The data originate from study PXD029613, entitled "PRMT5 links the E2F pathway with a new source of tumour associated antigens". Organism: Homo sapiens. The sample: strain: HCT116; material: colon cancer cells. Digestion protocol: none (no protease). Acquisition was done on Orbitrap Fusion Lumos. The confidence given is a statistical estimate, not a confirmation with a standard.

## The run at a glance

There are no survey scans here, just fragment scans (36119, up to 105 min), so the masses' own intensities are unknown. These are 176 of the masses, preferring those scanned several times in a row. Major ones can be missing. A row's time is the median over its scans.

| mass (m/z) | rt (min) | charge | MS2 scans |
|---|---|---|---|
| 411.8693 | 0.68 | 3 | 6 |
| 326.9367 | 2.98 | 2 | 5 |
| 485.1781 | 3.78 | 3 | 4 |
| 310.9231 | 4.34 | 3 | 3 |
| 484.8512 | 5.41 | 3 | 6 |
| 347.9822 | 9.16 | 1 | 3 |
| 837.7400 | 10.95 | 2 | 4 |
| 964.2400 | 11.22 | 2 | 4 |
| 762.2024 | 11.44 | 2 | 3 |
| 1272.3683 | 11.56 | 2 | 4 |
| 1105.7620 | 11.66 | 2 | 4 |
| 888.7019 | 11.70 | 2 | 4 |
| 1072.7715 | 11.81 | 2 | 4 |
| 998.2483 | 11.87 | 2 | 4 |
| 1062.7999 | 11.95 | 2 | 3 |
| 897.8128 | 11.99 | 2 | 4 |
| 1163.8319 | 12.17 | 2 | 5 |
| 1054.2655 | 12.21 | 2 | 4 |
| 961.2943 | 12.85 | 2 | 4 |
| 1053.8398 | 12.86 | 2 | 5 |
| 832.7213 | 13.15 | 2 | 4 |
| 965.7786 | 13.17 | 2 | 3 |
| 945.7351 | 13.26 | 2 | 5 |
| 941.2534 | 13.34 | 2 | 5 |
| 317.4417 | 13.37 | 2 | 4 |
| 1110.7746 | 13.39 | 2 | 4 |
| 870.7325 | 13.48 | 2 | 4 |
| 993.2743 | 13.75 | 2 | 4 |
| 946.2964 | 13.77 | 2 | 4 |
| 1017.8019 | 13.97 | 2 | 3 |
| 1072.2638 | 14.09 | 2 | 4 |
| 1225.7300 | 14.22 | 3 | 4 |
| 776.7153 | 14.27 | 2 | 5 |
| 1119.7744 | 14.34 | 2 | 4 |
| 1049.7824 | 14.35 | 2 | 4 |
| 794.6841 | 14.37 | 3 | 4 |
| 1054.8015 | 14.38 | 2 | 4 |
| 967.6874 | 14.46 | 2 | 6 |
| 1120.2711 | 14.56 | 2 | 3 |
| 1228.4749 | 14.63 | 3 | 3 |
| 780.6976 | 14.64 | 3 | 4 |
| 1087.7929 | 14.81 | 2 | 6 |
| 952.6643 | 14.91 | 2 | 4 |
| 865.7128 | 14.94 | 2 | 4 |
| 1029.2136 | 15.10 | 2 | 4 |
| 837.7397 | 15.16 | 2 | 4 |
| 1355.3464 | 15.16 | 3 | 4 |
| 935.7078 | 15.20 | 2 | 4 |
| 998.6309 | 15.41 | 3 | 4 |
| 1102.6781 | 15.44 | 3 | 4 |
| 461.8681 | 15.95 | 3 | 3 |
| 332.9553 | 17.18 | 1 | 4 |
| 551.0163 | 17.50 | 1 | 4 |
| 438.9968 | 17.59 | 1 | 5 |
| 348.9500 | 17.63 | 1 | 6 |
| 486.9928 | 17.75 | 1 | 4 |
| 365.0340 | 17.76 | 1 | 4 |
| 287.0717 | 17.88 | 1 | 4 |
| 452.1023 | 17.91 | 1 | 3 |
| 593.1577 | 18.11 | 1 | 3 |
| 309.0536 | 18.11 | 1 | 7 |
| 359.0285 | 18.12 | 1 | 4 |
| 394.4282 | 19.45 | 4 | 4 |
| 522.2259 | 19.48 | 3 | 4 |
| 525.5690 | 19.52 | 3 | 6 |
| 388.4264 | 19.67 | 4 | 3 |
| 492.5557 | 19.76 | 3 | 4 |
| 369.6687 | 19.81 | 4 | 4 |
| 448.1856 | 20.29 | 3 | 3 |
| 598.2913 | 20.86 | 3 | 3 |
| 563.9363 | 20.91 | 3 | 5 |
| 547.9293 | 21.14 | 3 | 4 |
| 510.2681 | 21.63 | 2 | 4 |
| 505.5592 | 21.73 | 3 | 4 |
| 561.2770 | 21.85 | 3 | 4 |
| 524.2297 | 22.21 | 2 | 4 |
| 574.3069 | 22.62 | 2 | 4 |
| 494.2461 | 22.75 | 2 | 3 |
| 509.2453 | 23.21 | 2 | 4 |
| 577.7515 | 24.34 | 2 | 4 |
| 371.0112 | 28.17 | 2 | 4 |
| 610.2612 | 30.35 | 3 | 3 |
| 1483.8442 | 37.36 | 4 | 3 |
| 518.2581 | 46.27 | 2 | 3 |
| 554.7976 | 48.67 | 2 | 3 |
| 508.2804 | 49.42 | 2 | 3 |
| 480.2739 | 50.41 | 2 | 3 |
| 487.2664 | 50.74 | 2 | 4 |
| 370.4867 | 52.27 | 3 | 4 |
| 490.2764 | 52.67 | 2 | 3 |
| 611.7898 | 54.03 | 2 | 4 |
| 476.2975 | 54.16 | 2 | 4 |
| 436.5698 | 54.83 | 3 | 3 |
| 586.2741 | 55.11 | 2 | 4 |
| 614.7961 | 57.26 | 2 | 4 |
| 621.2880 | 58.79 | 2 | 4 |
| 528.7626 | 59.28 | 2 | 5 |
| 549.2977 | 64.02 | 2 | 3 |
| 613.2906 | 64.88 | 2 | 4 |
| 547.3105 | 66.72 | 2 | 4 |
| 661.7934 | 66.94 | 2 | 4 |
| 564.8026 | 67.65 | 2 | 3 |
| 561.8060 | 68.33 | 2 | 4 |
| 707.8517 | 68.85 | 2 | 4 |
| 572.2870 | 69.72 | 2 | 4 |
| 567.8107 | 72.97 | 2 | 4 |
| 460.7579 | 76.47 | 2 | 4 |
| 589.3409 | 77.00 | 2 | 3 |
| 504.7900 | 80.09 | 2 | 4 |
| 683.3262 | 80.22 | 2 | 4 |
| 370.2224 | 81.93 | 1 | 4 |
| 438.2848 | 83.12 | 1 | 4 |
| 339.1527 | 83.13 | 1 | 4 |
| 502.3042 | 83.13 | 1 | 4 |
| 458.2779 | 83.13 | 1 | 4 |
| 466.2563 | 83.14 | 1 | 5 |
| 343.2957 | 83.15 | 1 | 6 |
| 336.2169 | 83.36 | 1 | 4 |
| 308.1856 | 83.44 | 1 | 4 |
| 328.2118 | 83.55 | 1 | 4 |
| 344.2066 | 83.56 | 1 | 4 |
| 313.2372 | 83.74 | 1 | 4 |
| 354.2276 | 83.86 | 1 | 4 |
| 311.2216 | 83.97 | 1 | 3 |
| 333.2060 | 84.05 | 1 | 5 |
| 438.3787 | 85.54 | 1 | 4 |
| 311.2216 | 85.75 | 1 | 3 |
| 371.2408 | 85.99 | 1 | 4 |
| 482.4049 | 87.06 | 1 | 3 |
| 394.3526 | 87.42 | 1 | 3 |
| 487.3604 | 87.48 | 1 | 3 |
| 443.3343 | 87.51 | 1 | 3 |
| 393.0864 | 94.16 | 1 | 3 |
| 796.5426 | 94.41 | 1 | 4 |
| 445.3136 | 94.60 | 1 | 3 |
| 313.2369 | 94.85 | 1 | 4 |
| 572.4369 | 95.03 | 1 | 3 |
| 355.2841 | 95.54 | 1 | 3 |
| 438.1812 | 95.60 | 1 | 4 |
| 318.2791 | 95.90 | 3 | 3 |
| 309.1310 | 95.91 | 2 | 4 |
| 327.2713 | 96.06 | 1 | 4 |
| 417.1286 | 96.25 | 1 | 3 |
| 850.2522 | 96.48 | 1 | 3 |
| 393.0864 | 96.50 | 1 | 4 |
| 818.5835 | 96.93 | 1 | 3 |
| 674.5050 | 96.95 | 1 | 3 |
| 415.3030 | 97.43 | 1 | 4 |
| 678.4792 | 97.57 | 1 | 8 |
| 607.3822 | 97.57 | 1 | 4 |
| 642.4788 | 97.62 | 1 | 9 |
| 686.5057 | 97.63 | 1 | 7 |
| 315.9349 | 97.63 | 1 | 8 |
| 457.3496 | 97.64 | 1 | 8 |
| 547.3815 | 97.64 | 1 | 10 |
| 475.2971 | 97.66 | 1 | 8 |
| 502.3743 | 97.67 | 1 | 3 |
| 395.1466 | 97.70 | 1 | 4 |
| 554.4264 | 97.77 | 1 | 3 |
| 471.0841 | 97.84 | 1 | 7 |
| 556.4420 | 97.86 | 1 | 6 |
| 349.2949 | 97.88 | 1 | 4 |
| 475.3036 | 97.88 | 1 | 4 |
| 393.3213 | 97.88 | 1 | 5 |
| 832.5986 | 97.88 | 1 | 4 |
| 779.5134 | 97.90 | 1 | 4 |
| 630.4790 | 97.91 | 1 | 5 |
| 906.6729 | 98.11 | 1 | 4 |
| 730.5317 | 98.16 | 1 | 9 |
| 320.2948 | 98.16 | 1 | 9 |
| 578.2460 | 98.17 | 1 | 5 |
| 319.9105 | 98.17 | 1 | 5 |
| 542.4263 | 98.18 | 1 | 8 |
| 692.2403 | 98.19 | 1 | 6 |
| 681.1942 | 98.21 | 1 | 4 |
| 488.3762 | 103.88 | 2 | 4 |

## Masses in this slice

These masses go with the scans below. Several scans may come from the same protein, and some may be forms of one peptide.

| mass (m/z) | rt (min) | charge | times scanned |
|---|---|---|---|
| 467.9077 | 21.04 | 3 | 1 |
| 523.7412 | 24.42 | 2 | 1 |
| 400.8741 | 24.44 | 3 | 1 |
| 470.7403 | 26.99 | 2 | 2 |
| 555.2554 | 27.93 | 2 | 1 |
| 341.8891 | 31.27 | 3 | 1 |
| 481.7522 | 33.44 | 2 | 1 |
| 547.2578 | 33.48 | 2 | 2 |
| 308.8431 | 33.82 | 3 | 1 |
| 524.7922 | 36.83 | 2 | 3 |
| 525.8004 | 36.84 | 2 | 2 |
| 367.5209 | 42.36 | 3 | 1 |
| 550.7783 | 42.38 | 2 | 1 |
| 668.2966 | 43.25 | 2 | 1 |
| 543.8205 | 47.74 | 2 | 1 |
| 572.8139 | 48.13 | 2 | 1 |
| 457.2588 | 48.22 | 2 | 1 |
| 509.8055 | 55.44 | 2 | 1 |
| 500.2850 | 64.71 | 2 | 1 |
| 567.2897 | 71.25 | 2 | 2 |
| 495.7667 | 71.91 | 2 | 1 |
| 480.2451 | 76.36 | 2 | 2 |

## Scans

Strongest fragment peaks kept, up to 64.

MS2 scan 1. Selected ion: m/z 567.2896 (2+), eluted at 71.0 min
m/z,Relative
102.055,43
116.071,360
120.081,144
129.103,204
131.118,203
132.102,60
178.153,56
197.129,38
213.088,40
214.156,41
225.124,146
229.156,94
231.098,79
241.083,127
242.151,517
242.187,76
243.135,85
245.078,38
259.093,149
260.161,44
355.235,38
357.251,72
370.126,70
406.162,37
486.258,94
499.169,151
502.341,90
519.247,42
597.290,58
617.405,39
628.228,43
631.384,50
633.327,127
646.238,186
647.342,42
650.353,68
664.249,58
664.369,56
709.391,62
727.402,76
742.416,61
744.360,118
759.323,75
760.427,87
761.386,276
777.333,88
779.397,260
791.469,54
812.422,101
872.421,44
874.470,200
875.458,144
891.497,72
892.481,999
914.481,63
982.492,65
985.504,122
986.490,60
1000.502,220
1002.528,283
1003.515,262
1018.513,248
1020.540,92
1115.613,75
ID: EEEEFLKLP
Conf.: 99%
Runners-up: none in contention
Protein: Influenza virus NS1A-binding protein (IVNS1ABP, Q9Y6Y0)
Assignments: y1+ (116.071); b8+ (1018.513); b8-H2O+ (1000.502); b5-H2O+ (646.238); b4-H2O+ (499.169); b2+ (259.093); immonium F (120.081); b2-H2O+ (241.083); y2+ (229.156); FLKL internal (502.341); b6+ (777.333); a2+ (231.098); b6-H2O+ (759.323); y3+ (357.251); b3-H2O+ (370.126); b5+ (664.249); a1+ (102.055); EEFL internal (519.247); y5+ (617.405); EEF internal (406.162)
Apparently also in the isolation window: LQLDKEFQL/2 at m/z 567.31, with y1+ (132.102); b2+ (242.151); y2+ (260.161); b3+ (355.235); y5+ (664.369); b6+ (727.402); y6+ (779.397); b7+ (874.470); y7+ (892.481); b8+ (1002.528); y8+ (1020.540)

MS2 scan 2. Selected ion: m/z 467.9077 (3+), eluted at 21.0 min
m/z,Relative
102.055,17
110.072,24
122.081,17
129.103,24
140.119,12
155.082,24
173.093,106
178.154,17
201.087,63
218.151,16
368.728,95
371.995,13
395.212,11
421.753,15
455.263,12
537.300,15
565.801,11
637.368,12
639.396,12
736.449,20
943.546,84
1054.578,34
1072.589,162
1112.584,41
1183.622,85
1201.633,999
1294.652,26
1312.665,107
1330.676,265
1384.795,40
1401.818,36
ID: AEEETTNRPRKA
Conf.: 99%
Runners-up: none in contention
Protein: Golgi apparatus membrane protein TVP23 homolog B (TVP23B, Q9NYZ1) (or a close relative)
Assignments: y10+ (1201.633); y11+ (1330.676); y9+ (1072.589); b11+ (1312.665); a2+ (173.093); y10-H2O+ (1183.622); y8+ (943.546); b2+ (201.087); y9-H2O+ (1054.578); b11-H2O+ (1294.652); immonium E (102.055); y2+ (218.151); y7++ (421.753)

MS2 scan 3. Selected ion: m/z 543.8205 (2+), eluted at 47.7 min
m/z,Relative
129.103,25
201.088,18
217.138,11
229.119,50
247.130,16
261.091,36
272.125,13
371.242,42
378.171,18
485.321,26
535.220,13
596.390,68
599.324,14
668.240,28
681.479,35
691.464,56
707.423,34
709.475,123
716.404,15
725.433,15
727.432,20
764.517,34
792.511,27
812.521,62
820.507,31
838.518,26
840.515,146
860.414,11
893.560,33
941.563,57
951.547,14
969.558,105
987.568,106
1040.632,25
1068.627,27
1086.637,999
ID: RLTPKLMEV
Conf.: 99%
Runners-up: none in contention
Protein: Eukaryotic translation initiation factor 3 subunit H (EIF3H, O15372)
Assignments: precursor+ (1086.637); b7+ (840.515); b6+ (709.475); b8+ (969.558); b5+ (596.390); a7+ (812.521); a8+ (941.563); b6-H2O+ (691.464); y2-H2O+ (229.119); b3+ (371.242); a6+ (681.479); y3+ (378.171); y2+ (247.130); y6+ (716.404); b8-H2O+ (951.547); PKLME internal (599.324)

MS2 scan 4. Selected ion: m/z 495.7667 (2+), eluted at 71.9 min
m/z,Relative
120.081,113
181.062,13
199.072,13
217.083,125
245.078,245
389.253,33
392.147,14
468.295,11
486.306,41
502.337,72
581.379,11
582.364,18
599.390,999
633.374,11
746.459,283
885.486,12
ID: DEFPLTRL
Conf.: 95%
Runners-up: none in contention
Protein: Voltage-gated potassium channel regulatory subunit KCNG1 (KCNG1, Q9UIX4)
Assignments: y5+ (599.390); y6+ (746.459); b2+ (245.078); a2+ (217.083); immonium F (120.081); y4+ (502.337); y3+ (389.253); y5-NH3+ (582.364); b3+ (392.147); PLTR internal (468.295); y5-H2O+ (581.379)

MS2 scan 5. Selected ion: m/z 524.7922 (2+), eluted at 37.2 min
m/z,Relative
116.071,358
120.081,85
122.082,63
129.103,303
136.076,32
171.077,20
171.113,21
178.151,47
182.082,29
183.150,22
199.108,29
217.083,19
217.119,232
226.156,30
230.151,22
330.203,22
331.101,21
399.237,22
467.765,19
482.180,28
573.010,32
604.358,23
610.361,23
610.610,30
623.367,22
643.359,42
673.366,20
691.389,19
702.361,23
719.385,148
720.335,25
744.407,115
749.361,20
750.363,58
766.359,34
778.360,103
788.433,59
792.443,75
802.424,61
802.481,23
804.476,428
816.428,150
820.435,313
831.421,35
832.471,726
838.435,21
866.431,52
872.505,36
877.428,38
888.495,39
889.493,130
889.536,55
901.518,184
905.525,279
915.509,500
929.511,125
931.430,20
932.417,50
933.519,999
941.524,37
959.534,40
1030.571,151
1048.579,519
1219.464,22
ID: KERASFITP
Conf.: 90%
Runners-up: none in contention
Protein: C-1-tetrahydrofolate synthase, cytoplasmic (MTHFD1, P11586)
Assignments: b8+ (933.519); b7+ (832.471); precursor+ (1048.579); b8-H2O+ (915.509); a7+ (804.476); y1+ (116.071); a8+ (905.525); y2+ (217.119); b6+ (719.385); immonium F (120.081); y2-H2O+ (199.108); b6-NH3+ (702.361); a2+ (230.151); y3+ (330.203); a6+ (691.389)
Apparently also in the isolation window: RELPFTKSA/2 at m/z 524.79, with b3+ (399.237); b5+ (643.359); b6+ (744.407); b7+ (872.505); b8+ (959.534)

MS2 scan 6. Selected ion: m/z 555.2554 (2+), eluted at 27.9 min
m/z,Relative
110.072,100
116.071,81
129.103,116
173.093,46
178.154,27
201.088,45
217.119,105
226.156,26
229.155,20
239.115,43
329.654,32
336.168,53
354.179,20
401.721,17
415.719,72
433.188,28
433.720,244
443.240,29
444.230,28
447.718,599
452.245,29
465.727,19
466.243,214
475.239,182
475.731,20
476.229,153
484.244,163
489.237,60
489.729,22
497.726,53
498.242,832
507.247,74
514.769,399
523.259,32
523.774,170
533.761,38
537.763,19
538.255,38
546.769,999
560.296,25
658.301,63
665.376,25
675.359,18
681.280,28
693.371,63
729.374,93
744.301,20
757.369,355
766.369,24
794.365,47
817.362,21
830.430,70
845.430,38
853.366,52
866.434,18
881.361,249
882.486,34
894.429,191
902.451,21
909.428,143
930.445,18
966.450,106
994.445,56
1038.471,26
ID: AESM(+15.99)ATHHLP
Conf.: 90%
Runners-up: none in contention
Protein: MAP3K12-binding inhibitory protein 1 (MBIP, Q9NS73)
Assignments: b8+ (881.361); y8+ (909.428); a9+ (966.450); immonium H (110.072); y1+ (116.071); b9+ (994.445); b9++ (497.726); a8+ (853.366); a2+ (173.093); b2+ (201.088); y8-CH4SO+ (845.430); precursor-CH4SO++ (523.259); y9+ (1038.471); b8-CH4SO+ (817.362); b7+ (744.301); y2+ (229.155); y6+ (675.359); b9-CH4SO+ (930.445)

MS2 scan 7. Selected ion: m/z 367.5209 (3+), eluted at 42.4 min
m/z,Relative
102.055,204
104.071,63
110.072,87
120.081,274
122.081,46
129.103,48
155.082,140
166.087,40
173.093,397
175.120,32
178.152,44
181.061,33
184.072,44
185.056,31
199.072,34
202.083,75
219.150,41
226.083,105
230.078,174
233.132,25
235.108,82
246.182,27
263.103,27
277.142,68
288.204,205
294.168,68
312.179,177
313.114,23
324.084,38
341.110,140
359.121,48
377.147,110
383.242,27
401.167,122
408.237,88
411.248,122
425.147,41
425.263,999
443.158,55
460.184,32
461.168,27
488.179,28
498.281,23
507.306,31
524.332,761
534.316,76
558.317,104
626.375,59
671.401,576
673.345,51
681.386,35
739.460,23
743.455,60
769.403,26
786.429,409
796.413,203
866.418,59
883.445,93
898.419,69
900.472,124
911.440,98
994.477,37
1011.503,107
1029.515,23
ID: AENDFVHRI
Conf.: 99%
Runners-up: none in contention
Protein: R3H and coiled-coil domain-containing protein 1 (R3HCC1, Q9Y3T6)
Assignments: y3+ (425.263); y4+ (524.332); y5+ (671.401); y6+ (786.429); a2+ (173.093); immonium F (120.081); y2+ (288.204); immonium E (102.055); ND internal (230.078); END-H2O internal (341.110); y7+ (900.472); NDF internal (377.147); y8-H2O+ (1011.503); y7-NH3+ (883.445); y3-NH3+ (408.237); immonium H (110.072); DF-CO internal (235.108); ND-CO internal (202.083); HR internal (294.168); END internal (359.121); y4-NH3+ (507.306); DF internal (263.103); y6-NH3+ (769.403); y8+ (1029.515)

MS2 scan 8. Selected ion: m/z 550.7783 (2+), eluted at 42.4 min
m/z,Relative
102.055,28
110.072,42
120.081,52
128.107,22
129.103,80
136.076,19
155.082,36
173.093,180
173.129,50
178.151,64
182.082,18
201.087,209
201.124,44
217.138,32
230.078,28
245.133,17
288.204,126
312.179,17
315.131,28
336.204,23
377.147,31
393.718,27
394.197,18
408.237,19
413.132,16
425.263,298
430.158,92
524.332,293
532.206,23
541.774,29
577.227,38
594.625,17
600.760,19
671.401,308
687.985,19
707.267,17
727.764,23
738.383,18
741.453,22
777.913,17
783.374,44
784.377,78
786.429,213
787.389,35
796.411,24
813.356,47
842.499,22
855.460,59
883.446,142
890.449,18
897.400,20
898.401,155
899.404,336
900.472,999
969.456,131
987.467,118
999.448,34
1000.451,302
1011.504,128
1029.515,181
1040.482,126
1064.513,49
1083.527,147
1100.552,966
Same neutral mass as scan 7, in a different charge state and at about the same time. The peaks in common include scan 7's y2+, y3+, y4+, y5+, y6+, y7+ and y8+.
ID: AENDFVHRI
Conf.: 99%
Runners-up: none in contention
Protein: R3H and coiled-coil domain-containing protein 1 (R3HCC1, Q9Y3T6)
Assignments: y7+ (900.472); precursor+ (1100.552); y5+ (671.401); y3+ (425.263); y4+ (524.332); y6+ (786.429); b2+ (201.087); y8+ (1029.515); a2+ (173.093); y7-NH3+ (883.446); b8+ (969.456); y8-H2O+ (1011.504); y2+ (288.204); b4+ (430.158); immonium F (120.081); b7+ (813.356); immonium H (110.072); b5+ (577.227); NDF internal (377.147); precursor-H2O++ (541.774); ND internal (230.078); b3+ (315.131); immonium E (102.055); y6++ (393.718); y5++ (336.204); y3-NH3+ (408.237); b4-NH3+ (413.132)

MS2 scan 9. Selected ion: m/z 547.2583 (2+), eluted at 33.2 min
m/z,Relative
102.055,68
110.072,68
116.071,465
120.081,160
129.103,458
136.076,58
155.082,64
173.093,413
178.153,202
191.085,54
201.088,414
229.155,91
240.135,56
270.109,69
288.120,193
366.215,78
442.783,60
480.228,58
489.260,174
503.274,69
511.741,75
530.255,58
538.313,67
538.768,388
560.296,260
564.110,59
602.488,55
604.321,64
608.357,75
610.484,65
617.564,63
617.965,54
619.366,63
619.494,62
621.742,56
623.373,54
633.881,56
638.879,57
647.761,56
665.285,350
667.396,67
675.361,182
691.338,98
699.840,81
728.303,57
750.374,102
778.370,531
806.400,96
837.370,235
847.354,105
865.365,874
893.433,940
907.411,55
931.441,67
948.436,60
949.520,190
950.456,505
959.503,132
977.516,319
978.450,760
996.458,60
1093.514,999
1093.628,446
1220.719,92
Against scan 6, this peptide measures about 15.99 Da lighter. Shared peaks include scan 6's b2+, y1+, y2+ and y6+. Shifted by that mass: scan 6's b7+ to 728.303, b8+ to 865.365, b9+ to 978.450, y8+ to 893.433.
ID: AESMATHHLP
Conf.: 99%
Runners-up: none in contention
Protein: MAP3K12-binding inhibitory protein 1 (MBIP, Q9NS73)
Assignments: precursor+ (1093.514); y8+ (893.433); b8+ (865.365); b9+ (978.450); a9+ (950.456); y1+ (116.071); b2+ (201.088); a2+ (173.093); a8+ (837.370); b3+ (288.120); y6+ (675.361); THHL internal (489.260); b8-H2O+ (847.354); y7+ (806.400); y2+ (229.155); y3+ (366.215); y9++ (511.741); y4+ (503.274); b3-H2O+ (270.109); immonium H (110.072); immonium E (102.055); y5+ (604.321); b7+ (728.303)

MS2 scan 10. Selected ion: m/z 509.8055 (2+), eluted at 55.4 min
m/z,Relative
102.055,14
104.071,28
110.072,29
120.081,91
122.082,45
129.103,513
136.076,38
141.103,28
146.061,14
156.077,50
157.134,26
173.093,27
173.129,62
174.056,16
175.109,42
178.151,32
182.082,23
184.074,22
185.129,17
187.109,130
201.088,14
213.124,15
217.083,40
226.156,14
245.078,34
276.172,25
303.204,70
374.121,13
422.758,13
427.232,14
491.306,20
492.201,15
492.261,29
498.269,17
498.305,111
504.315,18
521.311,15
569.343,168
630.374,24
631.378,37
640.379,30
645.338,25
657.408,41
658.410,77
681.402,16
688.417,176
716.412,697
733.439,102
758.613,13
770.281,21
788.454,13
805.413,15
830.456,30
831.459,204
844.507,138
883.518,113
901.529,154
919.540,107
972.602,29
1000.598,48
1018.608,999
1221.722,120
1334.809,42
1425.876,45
ID: RLIDAFKGV
Conf.: 99%
Runners-up: none in contention
Protein: WD repeat-containing protein 82 (WDR82, Q6UXN9)
Assignments: precursor+ (1018.608); b6+ (716.412); a6+ (688.417); b5+ (569.343); b8+ (901.529); b7+ (844.507); b8-H2O+ (883.518); b4+ (498.305); immonium F (120.081); y3+ (303.204); y2+ (175.109); b5-H2O++ (276.172); y5+ (521.311); b7++ (422.758)

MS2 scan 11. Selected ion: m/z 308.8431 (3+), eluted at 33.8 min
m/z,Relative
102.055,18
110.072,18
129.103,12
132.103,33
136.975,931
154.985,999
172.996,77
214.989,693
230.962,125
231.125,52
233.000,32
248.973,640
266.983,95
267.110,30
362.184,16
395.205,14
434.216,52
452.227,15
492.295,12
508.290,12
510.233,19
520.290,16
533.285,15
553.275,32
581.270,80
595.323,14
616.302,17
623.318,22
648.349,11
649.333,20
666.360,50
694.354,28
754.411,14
ID: HEGKELVI
Conf.: 85%
Runners-up: anything else, 15%
Assignments: b5+ (581.270); b4-H2O+ (434.216); a6+ (666.360); y1+ (132.103); a5+ (553.275); b2+ (267.110); b6+ (694.354); immonium H (110.072); immonium E (102.055); b4+ (452.227)

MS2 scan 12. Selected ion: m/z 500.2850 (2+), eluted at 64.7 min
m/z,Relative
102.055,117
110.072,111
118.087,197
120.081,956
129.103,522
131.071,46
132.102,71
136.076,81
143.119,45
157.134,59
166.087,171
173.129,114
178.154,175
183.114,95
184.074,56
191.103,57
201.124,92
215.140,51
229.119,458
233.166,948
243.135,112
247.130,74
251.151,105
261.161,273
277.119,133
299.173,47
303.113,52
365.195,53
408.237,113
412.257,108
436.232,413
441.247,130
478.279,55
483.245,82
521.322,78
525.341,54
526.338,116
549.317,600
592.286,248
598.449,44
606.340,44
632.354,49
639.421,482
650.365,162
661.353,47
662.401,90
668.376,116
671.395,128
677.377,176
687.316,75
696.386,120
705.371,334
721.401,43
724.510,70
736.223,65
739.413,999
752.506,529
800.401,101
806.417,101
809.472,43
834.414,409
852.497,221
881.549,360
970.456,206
ID: FLANLHITA
Conf.: 99%
Runners-up: none in contention
Protein: Dual specificity protein phosphatase 5 (DUSP5, Q16690)
Assignments: y7+ (739.413); immonium F (120.081); a2+ (233.166); ANLH internal (436.232); b2+ (261.161); y8+ (852.497); y6-H2O+ (650.365); y4+ (441.247); b6+ (696.386); y6+ (668.376); immonium H (110.072); LANL internal (412.257); y2+ (191.103); NLHI internal (478.279); NLH internal (365.195); LAN internal (299.173); b7+ (809.472); y7-H2O+ (721.401)

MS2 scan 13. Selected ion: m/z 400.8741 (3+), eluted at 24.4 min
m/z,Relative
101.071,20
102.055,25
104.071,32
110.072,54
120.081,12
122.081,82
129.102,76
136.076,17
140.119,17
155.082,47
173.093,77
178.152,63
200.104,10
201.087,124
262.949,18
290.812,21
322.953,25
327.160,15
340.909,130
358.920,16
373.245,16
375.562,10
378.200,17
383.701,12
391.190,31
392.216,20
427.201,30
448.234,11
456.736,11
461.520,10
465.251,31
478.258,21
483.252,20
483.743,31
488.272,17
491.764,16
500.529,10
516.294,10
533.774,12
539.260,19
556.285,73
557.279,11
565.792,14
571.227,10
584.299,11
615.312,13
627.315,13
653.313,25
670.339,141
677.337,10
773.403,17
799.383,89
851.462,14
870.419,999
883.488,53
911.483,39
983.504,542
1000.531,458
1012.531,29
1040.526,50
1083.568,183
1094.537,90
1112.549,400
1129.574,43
ID: AEQRNRDLQA
Conf.: 98%
Runners-up: none in contention
Protein: Nuclear distribution protein nudE-like 1 (NDEL1, Q9GZM8)
Assignments: b7+ (870.419); b8+ (983.504); y8+ (1000.531); y9-NH3+ (1112.549); b2+ (201.087); b9-NH3+ (1094.537); a2+ (173.093); b9++ (556.285); y9+ (1129.574); b8-NH3++ (483.743); b7-NH3++ (427.201); immonium E (102.055); immonium Q (101.071); b8-H2O++ (483.252); b6++ (378.200); y8-H2O++ (491.764); y2-H2O+ (200.104)

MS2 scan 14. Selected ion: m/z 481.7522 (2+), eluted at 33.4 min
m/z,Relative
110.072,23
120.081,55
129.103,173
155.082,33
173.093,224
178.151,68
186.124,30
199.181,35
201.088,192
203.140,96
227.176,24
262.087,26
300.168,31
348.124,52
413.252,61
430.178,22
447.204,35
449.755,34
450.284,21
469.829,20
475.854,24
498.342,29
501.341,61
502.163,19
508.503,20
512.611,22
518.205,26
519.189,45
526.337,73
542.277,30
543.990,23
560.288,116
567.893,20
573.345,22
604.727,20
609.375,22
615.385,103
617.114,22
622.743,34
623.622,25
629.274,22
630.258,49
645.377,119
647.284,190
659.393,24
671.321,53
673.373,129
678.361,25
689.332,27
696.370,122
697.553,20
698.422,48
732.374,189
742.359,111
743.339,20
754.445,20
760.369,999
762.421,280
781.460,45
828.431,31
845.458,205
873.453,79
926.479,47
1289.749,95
ID: AEM(+15.99)NGKLIA
Conf.: 99%
Runners-up: none in contention
Protein: Influenza virus NS1A-binding protein (IVNS1ABP, Q9Y6Y0)
Assignments: b7+ (760.369); y7+ (762.421); a2+ (173.093); a8+ (845.458); b2+ (201.088); b6+ (647.284); a7+ (732.374); b7-CH4SO+ (696.370); b7-H2O+ (742.359); y6+ (615.385); y2+ (203.140); b8+ (873.453); y5+ (501.341); NGKL internal (413.252); b3+ (348.124); b6-NH3+ (630.258); y7-CH4SO+ (698.422); b5+ (519.189); M(+15.99)NGK internal (447.204); LI-CO internal (199.181); precursor-CH4SO++ (449.755); NGK internal (300.168); GK internal (186.124); M(+15.99)N internal (262.087); LI internal (227.176); b6-H2O+ (629.274); b7-NH3+ (743.339); b5-NH3+ (502.163)

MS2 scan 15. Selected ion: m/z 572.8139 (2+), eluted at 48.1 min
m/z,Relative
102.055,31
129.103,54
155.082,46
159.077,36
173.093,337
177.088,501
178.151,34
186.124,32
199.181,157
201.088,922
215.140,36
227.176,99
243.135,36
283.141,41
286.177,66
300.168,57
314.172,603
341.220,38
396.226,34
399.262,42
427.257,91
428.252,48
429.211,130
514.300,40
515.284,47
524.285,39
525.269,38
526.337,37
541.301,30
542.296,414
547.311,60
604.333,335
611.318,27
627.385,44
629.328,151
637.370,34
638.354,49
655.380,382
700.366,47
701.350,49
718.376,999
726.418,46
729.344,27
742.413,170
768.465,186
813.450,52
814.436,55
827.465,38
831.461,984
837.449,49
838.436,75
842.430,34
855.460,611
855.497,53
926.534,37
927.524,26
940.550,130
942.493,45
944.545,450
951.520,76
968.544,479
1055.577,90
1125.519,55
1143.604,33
ID: AEILNGKEISA
Conf.: 99%
Runners-up: none in contention
Protein: C-1-tetrahydrofolate synthase, cytoplasmic (MTHFD1, P11586)
Assignments: y7+ (718.376); y8+ (831.461); b2+ (201.088); b8+ (855.460); b3+ (314.172); y2+ (177.088); b9+ (968.544); y9+ (944.545); a2+ (173.093); y6+ (604.333); IL-CO internal (199.181); a9+ (940.550); NGKE internal (429.211); IL internal (227.176); b4+ (427.257); b10+ (1055.577); b9-NH3+ (951.520); b8-NH3+ (838.436); a3+ (286.177); y5+ (547.311); NGK internal (300.168); y8-NH3+ (814.436); y8-H2O+ (813.450); y7-NH3+ (701.350); b8-H2O+ (837.449); GKEI internal (428.252); y7-H2O+ (700.366); b7+ (726.418); a4+ (399.262); ILN internal (341.220); a8+ (827.465); y9-H2O+ (926.534); EI internal (243.135); y2-H2O+ (159.077); EI-CO internal (215.140); GK internal (186.124); immonium E (102.055); b5+ (541.301); y9-NH3+ (927.524)

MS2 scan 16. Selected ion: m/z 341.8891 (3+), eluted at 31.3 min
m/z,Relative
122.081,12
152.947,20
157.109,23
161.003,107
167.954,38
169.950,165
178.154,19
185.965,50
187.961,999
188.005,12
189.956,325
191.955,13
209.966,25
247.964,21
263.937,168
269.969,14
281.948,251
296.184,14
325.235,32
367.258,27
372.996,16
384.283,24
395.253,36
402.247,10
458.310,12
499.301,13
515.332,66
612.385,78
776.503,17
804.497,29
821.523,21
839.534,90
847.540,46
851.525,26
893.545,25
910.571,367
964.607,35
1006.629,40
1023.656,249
ID: RRVPGVRAL
Conf.: 90%
Runners-up: none in contention
Protein: Taperin (TPRN, Q4KMQ1)
Assignments: precursor+ (1023.656); y6+ (612.385); y5+ (515.332); b3-NH3+ (395.253); b7-NH3+ (804.497); a3+ (384.283); b2++ (157.109); b7+ (821.523); b2-NH3+ (296.184); y4+ (458.310)

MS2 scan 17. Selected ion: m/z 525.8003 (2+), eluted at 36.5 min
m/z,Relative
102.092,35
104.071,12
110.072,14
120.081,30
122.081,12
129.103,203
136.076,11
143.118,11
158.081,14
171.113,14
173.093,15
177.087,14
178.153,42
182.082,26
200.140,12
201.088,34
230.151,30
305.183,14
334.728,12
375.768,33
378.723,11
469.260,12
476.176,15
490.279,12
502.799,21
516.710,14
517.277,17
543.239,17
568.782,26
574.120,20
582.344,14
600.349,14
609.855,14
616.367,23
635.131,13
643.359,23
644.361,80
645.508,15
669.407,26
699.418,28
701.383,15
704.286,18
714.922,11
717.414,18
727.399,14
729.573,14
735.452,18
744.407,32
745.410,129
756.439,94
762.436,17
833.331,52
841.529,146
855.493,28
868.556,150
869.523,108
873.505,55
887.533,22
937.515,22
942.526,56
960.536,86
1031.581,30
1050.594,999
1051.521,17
ID: LSDRKVGIY
Conf.: 90%
Runners-up: none in contention
Protein: 1-phosphatidylinositol 4,5-bisphosphate phosphodiesterase beta-3 (PLCB3, Q01970)
Assignments: precursor+ (1050.594); a8+ (841.529); b8+ (869.523); b7+ (756.439); b6+ (699.418); y1+ (182.082); y8+ (937.515); y6+ (735.452); b5-H2O+ (582.344); b5+ (600.349); y8++ (469.260); immonium Y (136.076); b7++ (378.723)

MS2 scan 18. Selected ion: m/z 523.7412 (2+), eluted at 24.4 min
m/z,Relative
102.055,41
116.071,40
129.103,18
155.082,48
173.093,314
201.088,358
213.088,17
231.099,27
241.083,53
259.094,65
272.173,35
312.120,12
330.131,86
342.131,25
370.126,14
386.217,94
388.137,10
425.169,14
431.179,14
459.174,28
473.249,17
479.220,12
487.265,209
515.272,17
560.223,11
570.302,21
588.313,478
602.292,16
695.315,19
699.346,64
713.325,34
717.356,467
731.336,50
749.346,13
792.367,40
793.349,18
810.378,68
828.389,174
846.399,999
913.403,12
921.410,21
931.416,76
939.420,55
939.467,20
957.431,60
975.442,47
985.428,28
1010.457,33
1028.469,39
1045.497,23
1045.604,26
Against scan 2, this peptide measures about 355.23 Da lighter. Shared peaks include scan 2's b2+. Moved by the same mass: scan 2's y8+ to 588.313 (y5+ here), y9+ to 717.356 (y6+ here), y10+ to 846.399 (y7+ here), y11+ to 975.442 (y8+ here).
ID: AEEETTNRP
Conf.: 99%
Runners-up: none in contention
Protein: Golgi apparatus membrane protein TVP23 homolog B (TVP23B, Q9NYZ1) (or a close relative)
Assignments: y7+ (846.399); y5+ (588.313); y6+ (717.356); b2+ (201.088); a2+ (173.093); y4+ (487.265); y7-H2O+ (828.389); y3+ (386.217); b3+ (330.131); b8+ (931.416); EE internal (259.094); y6-H2O+ (699.346); y8-H2O+ (957.431); EE-H2O internal (241.083); y8+ (975.442); immonium E (102.055); y1+ (116.071); y2+ (272.173); b4+ (459.174); ET internal (231.099); y5-H2O+ (570.302); ET-H2O internal (213.088); TTNR internal (473.249); a4+ (431.179); EEE-H2O internal (370.126); b3-H2O+ (312.120); b8-H2O+ (913.403); y8-H2O++ (479.220); b5+ (560.223); EEE internal (388.137)

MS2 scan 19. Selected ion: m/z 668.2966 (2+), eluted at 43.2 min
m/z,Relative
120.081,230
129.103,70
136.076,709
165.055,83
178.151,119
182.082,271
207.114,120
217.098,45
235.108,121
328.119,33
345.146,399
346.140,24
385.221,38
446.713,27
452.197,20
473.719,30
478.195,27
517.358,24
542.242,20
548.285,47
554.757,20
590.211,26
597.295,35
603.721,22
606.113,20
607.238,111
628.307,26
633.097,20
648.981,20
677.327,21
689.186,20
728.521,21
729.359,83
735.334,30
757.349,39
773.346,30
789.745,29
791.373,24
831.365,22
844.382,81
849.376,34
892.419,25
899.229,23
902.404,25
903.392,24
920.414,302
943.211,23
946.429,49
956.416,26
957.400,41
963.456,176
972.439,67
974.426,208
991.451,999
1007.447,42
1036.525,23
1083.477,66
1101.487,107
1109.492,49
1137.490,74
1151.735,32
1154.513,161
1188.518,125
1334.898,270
ID: FSENEKNAAYY
Conf.: 99%
Runners-up: none in contention
Protein: Lysine-specific demethylase 9 (RSBN1, Q5VWQ0)
Assignments: b9+ (991.451); immonium Y (136.076); y2+ (345.146); b8+ (920.414); y1+ (182.082); immonium F (120.081); b9-NH3+ (974.426); a9+ (963.456); b10+ (1154.513); y10+ (1188.518); b2+ (235.108); a2+ (207.114); b5+ (607.238); y9+ (1101.487); y6+ (729.359); b10-NH3+ (1137.490); y8+ (972.439); y9-H2O+ (1083.477); b2-H2O+ (217.098); KNAA internal (385.221); b7+ (849.376); b6+ (735.334); b4+ (478.195); b5-NH3+ (590.211); a8+ (892.419); b8-H2O+ (902.404); b8-NH3+ (903.392); b3-H2O+ (346.140); b7-H2O+ (831.365); y9-H2O++ (542.242); b8-NH3++ (452.197)

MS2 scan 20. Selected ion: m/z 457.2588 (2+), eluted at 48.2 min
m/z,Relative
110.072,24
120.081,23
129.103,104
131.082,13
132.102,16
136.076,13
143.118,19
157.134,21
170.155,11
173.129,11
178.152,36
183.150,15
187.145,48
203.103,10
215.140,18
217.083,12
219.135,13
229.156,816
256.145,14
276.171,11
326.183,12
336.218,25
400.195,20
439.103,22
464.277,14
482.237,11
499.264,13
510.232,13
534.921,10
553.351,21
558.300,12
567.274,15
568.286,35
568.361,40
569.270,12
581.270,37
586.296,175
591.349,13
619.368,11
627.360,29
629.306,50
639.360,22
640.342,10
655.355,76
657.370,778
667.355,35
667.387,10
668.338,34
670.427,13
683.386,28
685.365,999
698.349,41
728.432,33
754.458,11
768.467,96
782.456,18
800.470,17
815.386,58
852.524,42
ID: NERVSVPL
Conf.: 99%
Runners-up: none in contention
Protein: Tubulin-specific chaperone D (TBCD, Q9BTW9)
Assignments: b6+ (685.365); y2+ (229.156); a6+ (657.370); b5+ (586.296); b6-H2O+ (667.355); b5-H2O+ (568.286); b6-NH3+ (668.338); b3+ (400.195); y1+ (132.102); y6+ (670.427); b4+ (499.264); b5-NH3+ (569.270); a5+ (558.300); b4-NH3+ (482.237)

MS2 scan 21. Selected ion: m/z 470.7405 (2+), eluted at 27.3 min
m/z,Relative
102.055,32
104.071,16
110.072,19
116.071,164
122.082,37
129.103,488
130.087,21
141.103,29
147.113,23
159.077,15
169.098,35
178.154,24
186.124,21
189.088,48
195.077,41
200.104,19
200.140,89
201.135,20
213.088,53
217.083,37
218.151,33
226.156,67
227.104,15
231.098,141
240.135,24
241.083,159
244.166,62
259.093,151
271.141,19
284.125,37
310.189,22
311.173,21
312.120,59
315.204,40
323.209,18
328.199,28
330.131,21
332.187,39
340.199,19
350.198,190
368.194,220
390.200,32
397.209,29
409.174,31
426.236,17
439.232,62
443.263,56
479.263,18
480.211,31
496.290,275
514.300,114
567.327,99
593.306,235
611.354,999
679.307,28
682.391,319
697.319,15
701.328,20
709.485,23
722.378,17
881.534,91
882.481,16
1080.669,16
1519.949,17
ID: EEAPAQAKP
Conf.: 99%
Runners-up: none in contention
Protein: Treacle protein (TCOF1, Q13428)
Assignments: y6+ (611.354); y7+ (682.391); PAQAK internal (496.290); APAQ internal (368.194); y1+ (116.071); b2-H2O+ (241.083); b2+ (259.093); a2+ (231.098); y5+ (514.300); AK internal (200.140); y2-H2O+ (226.156); y2+ (244.166); b3-H2O+ (312.120); y4+ (443.263); y3+ (315.204); AP internal (169.098); a1+ (102.055); b5-H2O+ (480.211); b4-H2O+ (409.174); AP-CO internal (141.103); b7-H2O+ (679.307); QAK internal (328.199); APA internal (240.135); b3+ (330.131); AQ internal (200.104); AQA internal (271.141); y4-NH3+ (426.236); b7+ (697.319)

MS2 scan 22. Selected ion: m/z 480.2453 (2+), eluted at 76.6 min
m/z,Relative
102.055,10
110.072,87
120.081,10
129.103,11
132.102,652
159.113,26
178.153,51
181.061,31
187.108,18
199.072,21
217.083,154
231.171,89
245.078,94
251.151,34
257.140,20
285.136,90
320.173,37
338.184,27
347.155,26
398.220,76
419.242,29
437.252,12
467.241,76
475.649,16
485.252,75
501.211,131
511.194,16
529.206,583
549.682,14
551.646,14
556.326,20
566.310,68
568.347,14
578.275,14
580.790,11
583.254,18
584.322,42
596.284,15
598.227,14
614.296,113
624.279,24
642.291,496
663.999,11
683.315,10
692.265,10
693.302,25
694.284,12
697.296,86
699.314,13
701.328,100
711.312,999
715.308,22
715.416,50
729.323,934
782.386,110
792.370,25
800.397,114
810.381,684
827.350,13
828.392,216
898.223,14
ID: DEFHISVI
Conf.: 99%
Runners-up: none in contention
Protein: Choline kinase alpha (CHKA, P35790)
Assignments: b6-H2O+ (711.312); b6+ (729.323); b7-H2O+ (810.381); y1+ (132.102); b4+ (529.206); b5+ (642.291); b7+ (828.392); a2+ (217.083); a4+ (501.211); a7+ (800.397); a5+ (614.296); a6+ (701.328); b2+ (245.078); FH internal (285.136); y2+ (231.171); immonium H (110.072); FHI internal (398.220); FHIS internal (485.252); y6+ (715.416); HIS-H2O internal (320.173); HI internal (251.151); HIS internal (338.184); SV-CO internal (159.113); b5-H2O+ (624.279); FH-CO internal (257.140); SV internal (187.108); b4-H2O+ (511.194); y5+ (568.347); HISV internal (437.252); immonium E (102.055); immonium F (120.081)

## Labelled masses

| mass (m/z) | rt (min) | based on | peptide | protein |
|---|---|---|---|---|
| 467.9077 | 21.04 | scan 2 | AEEETTNRPRKA | TVP23B (or a close relative) |
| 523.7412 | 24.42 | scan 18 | AEEETTNRP | TVP23B (or a close relative) |
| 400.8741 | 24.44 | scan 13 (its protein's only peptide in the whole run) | AEQRNRDLQA | NDEL1 (rests on one peptide) |
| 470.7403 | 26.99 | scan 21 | EEAPAQAKP | TCOF1 |
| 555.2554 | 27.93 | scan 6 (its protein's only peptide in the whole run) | AESM(+15.99)ATHHLP | MBIP (rests on one peptide) |
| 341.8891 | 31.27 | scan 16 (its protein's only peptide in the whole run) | RRVPGVRAL | TPRN (rests on one peptide) |
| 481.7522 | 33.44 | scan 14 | AEM(+15.99)NGKLIA | IVNS1ABP |
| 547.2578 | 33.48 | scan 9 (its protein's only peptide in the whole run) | AESMATHHLP | MBIP (rests on one peptide) |
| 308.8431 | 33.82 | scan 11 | HEGKELVI | - |
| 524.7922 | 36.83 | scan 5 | KERASFITP | MTHFD1 |
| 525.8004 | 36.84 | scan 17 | LSDRKVGIY | PLCB3 |
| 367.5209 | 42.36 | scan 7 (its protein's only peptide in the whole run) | AENDFVHRI | R3HCC1 (rests on one peptide) |
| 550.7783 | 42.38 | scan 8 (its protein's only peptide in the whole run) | AENDFVHRI | R3HCC1 (rests on one peptide) |
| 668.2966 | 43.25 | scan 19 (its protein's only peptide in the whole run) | FSENEKNAAYY | RSBN1 (rests on one peptide) |
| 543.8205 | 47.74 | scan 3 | RLTPKLMEV | EIF3H |
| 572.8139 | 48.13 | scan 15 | AEILNGKEISA | MTHFD1 |
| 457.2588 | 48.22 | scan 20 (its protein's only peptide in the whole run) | NERVSVPL | TBCD (rests on one peptide) |
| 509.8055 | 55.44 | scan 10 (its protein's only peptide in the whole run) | RLIDAFKGV | WDR82 (rests on one peptide) |
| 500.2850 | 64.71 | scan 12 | FLANLHITA | DUSP5 |
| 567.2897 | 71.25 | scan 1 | EEEEFLKLP | IVNS1ABP |
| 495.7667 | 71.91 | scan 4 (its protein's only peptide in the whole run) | DEFPLTRL | KCNG1 (rests on one peptide) |
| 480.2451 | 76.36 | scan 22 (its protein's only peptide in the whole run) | DEFHISVI | CHKA (rests on one peptide) |

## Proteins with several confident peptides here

- Scans 1 and 14: 2 peptides of Influenza virus NS1A-binding protein (IVNS1ABP, Q9Y6Y0). These scans cover residues 166-174 and 364-372 of its 642 residues.
- Scans 2 and 18: 2 peptides of Golgi apparatus membrane protein TVP23 homolog B (TVP23B, Q9NYZ1). These scans cover residues 18-29 of its 205 residues. Each could also come from a close relative.
- Scans 5 and 15: 2 peptides of C-1-tetrahydrofolate synthase, cytoplasmic (MTHFD1, P11586). These scans cover residues 4-14 and 262-270 of its 935 residues.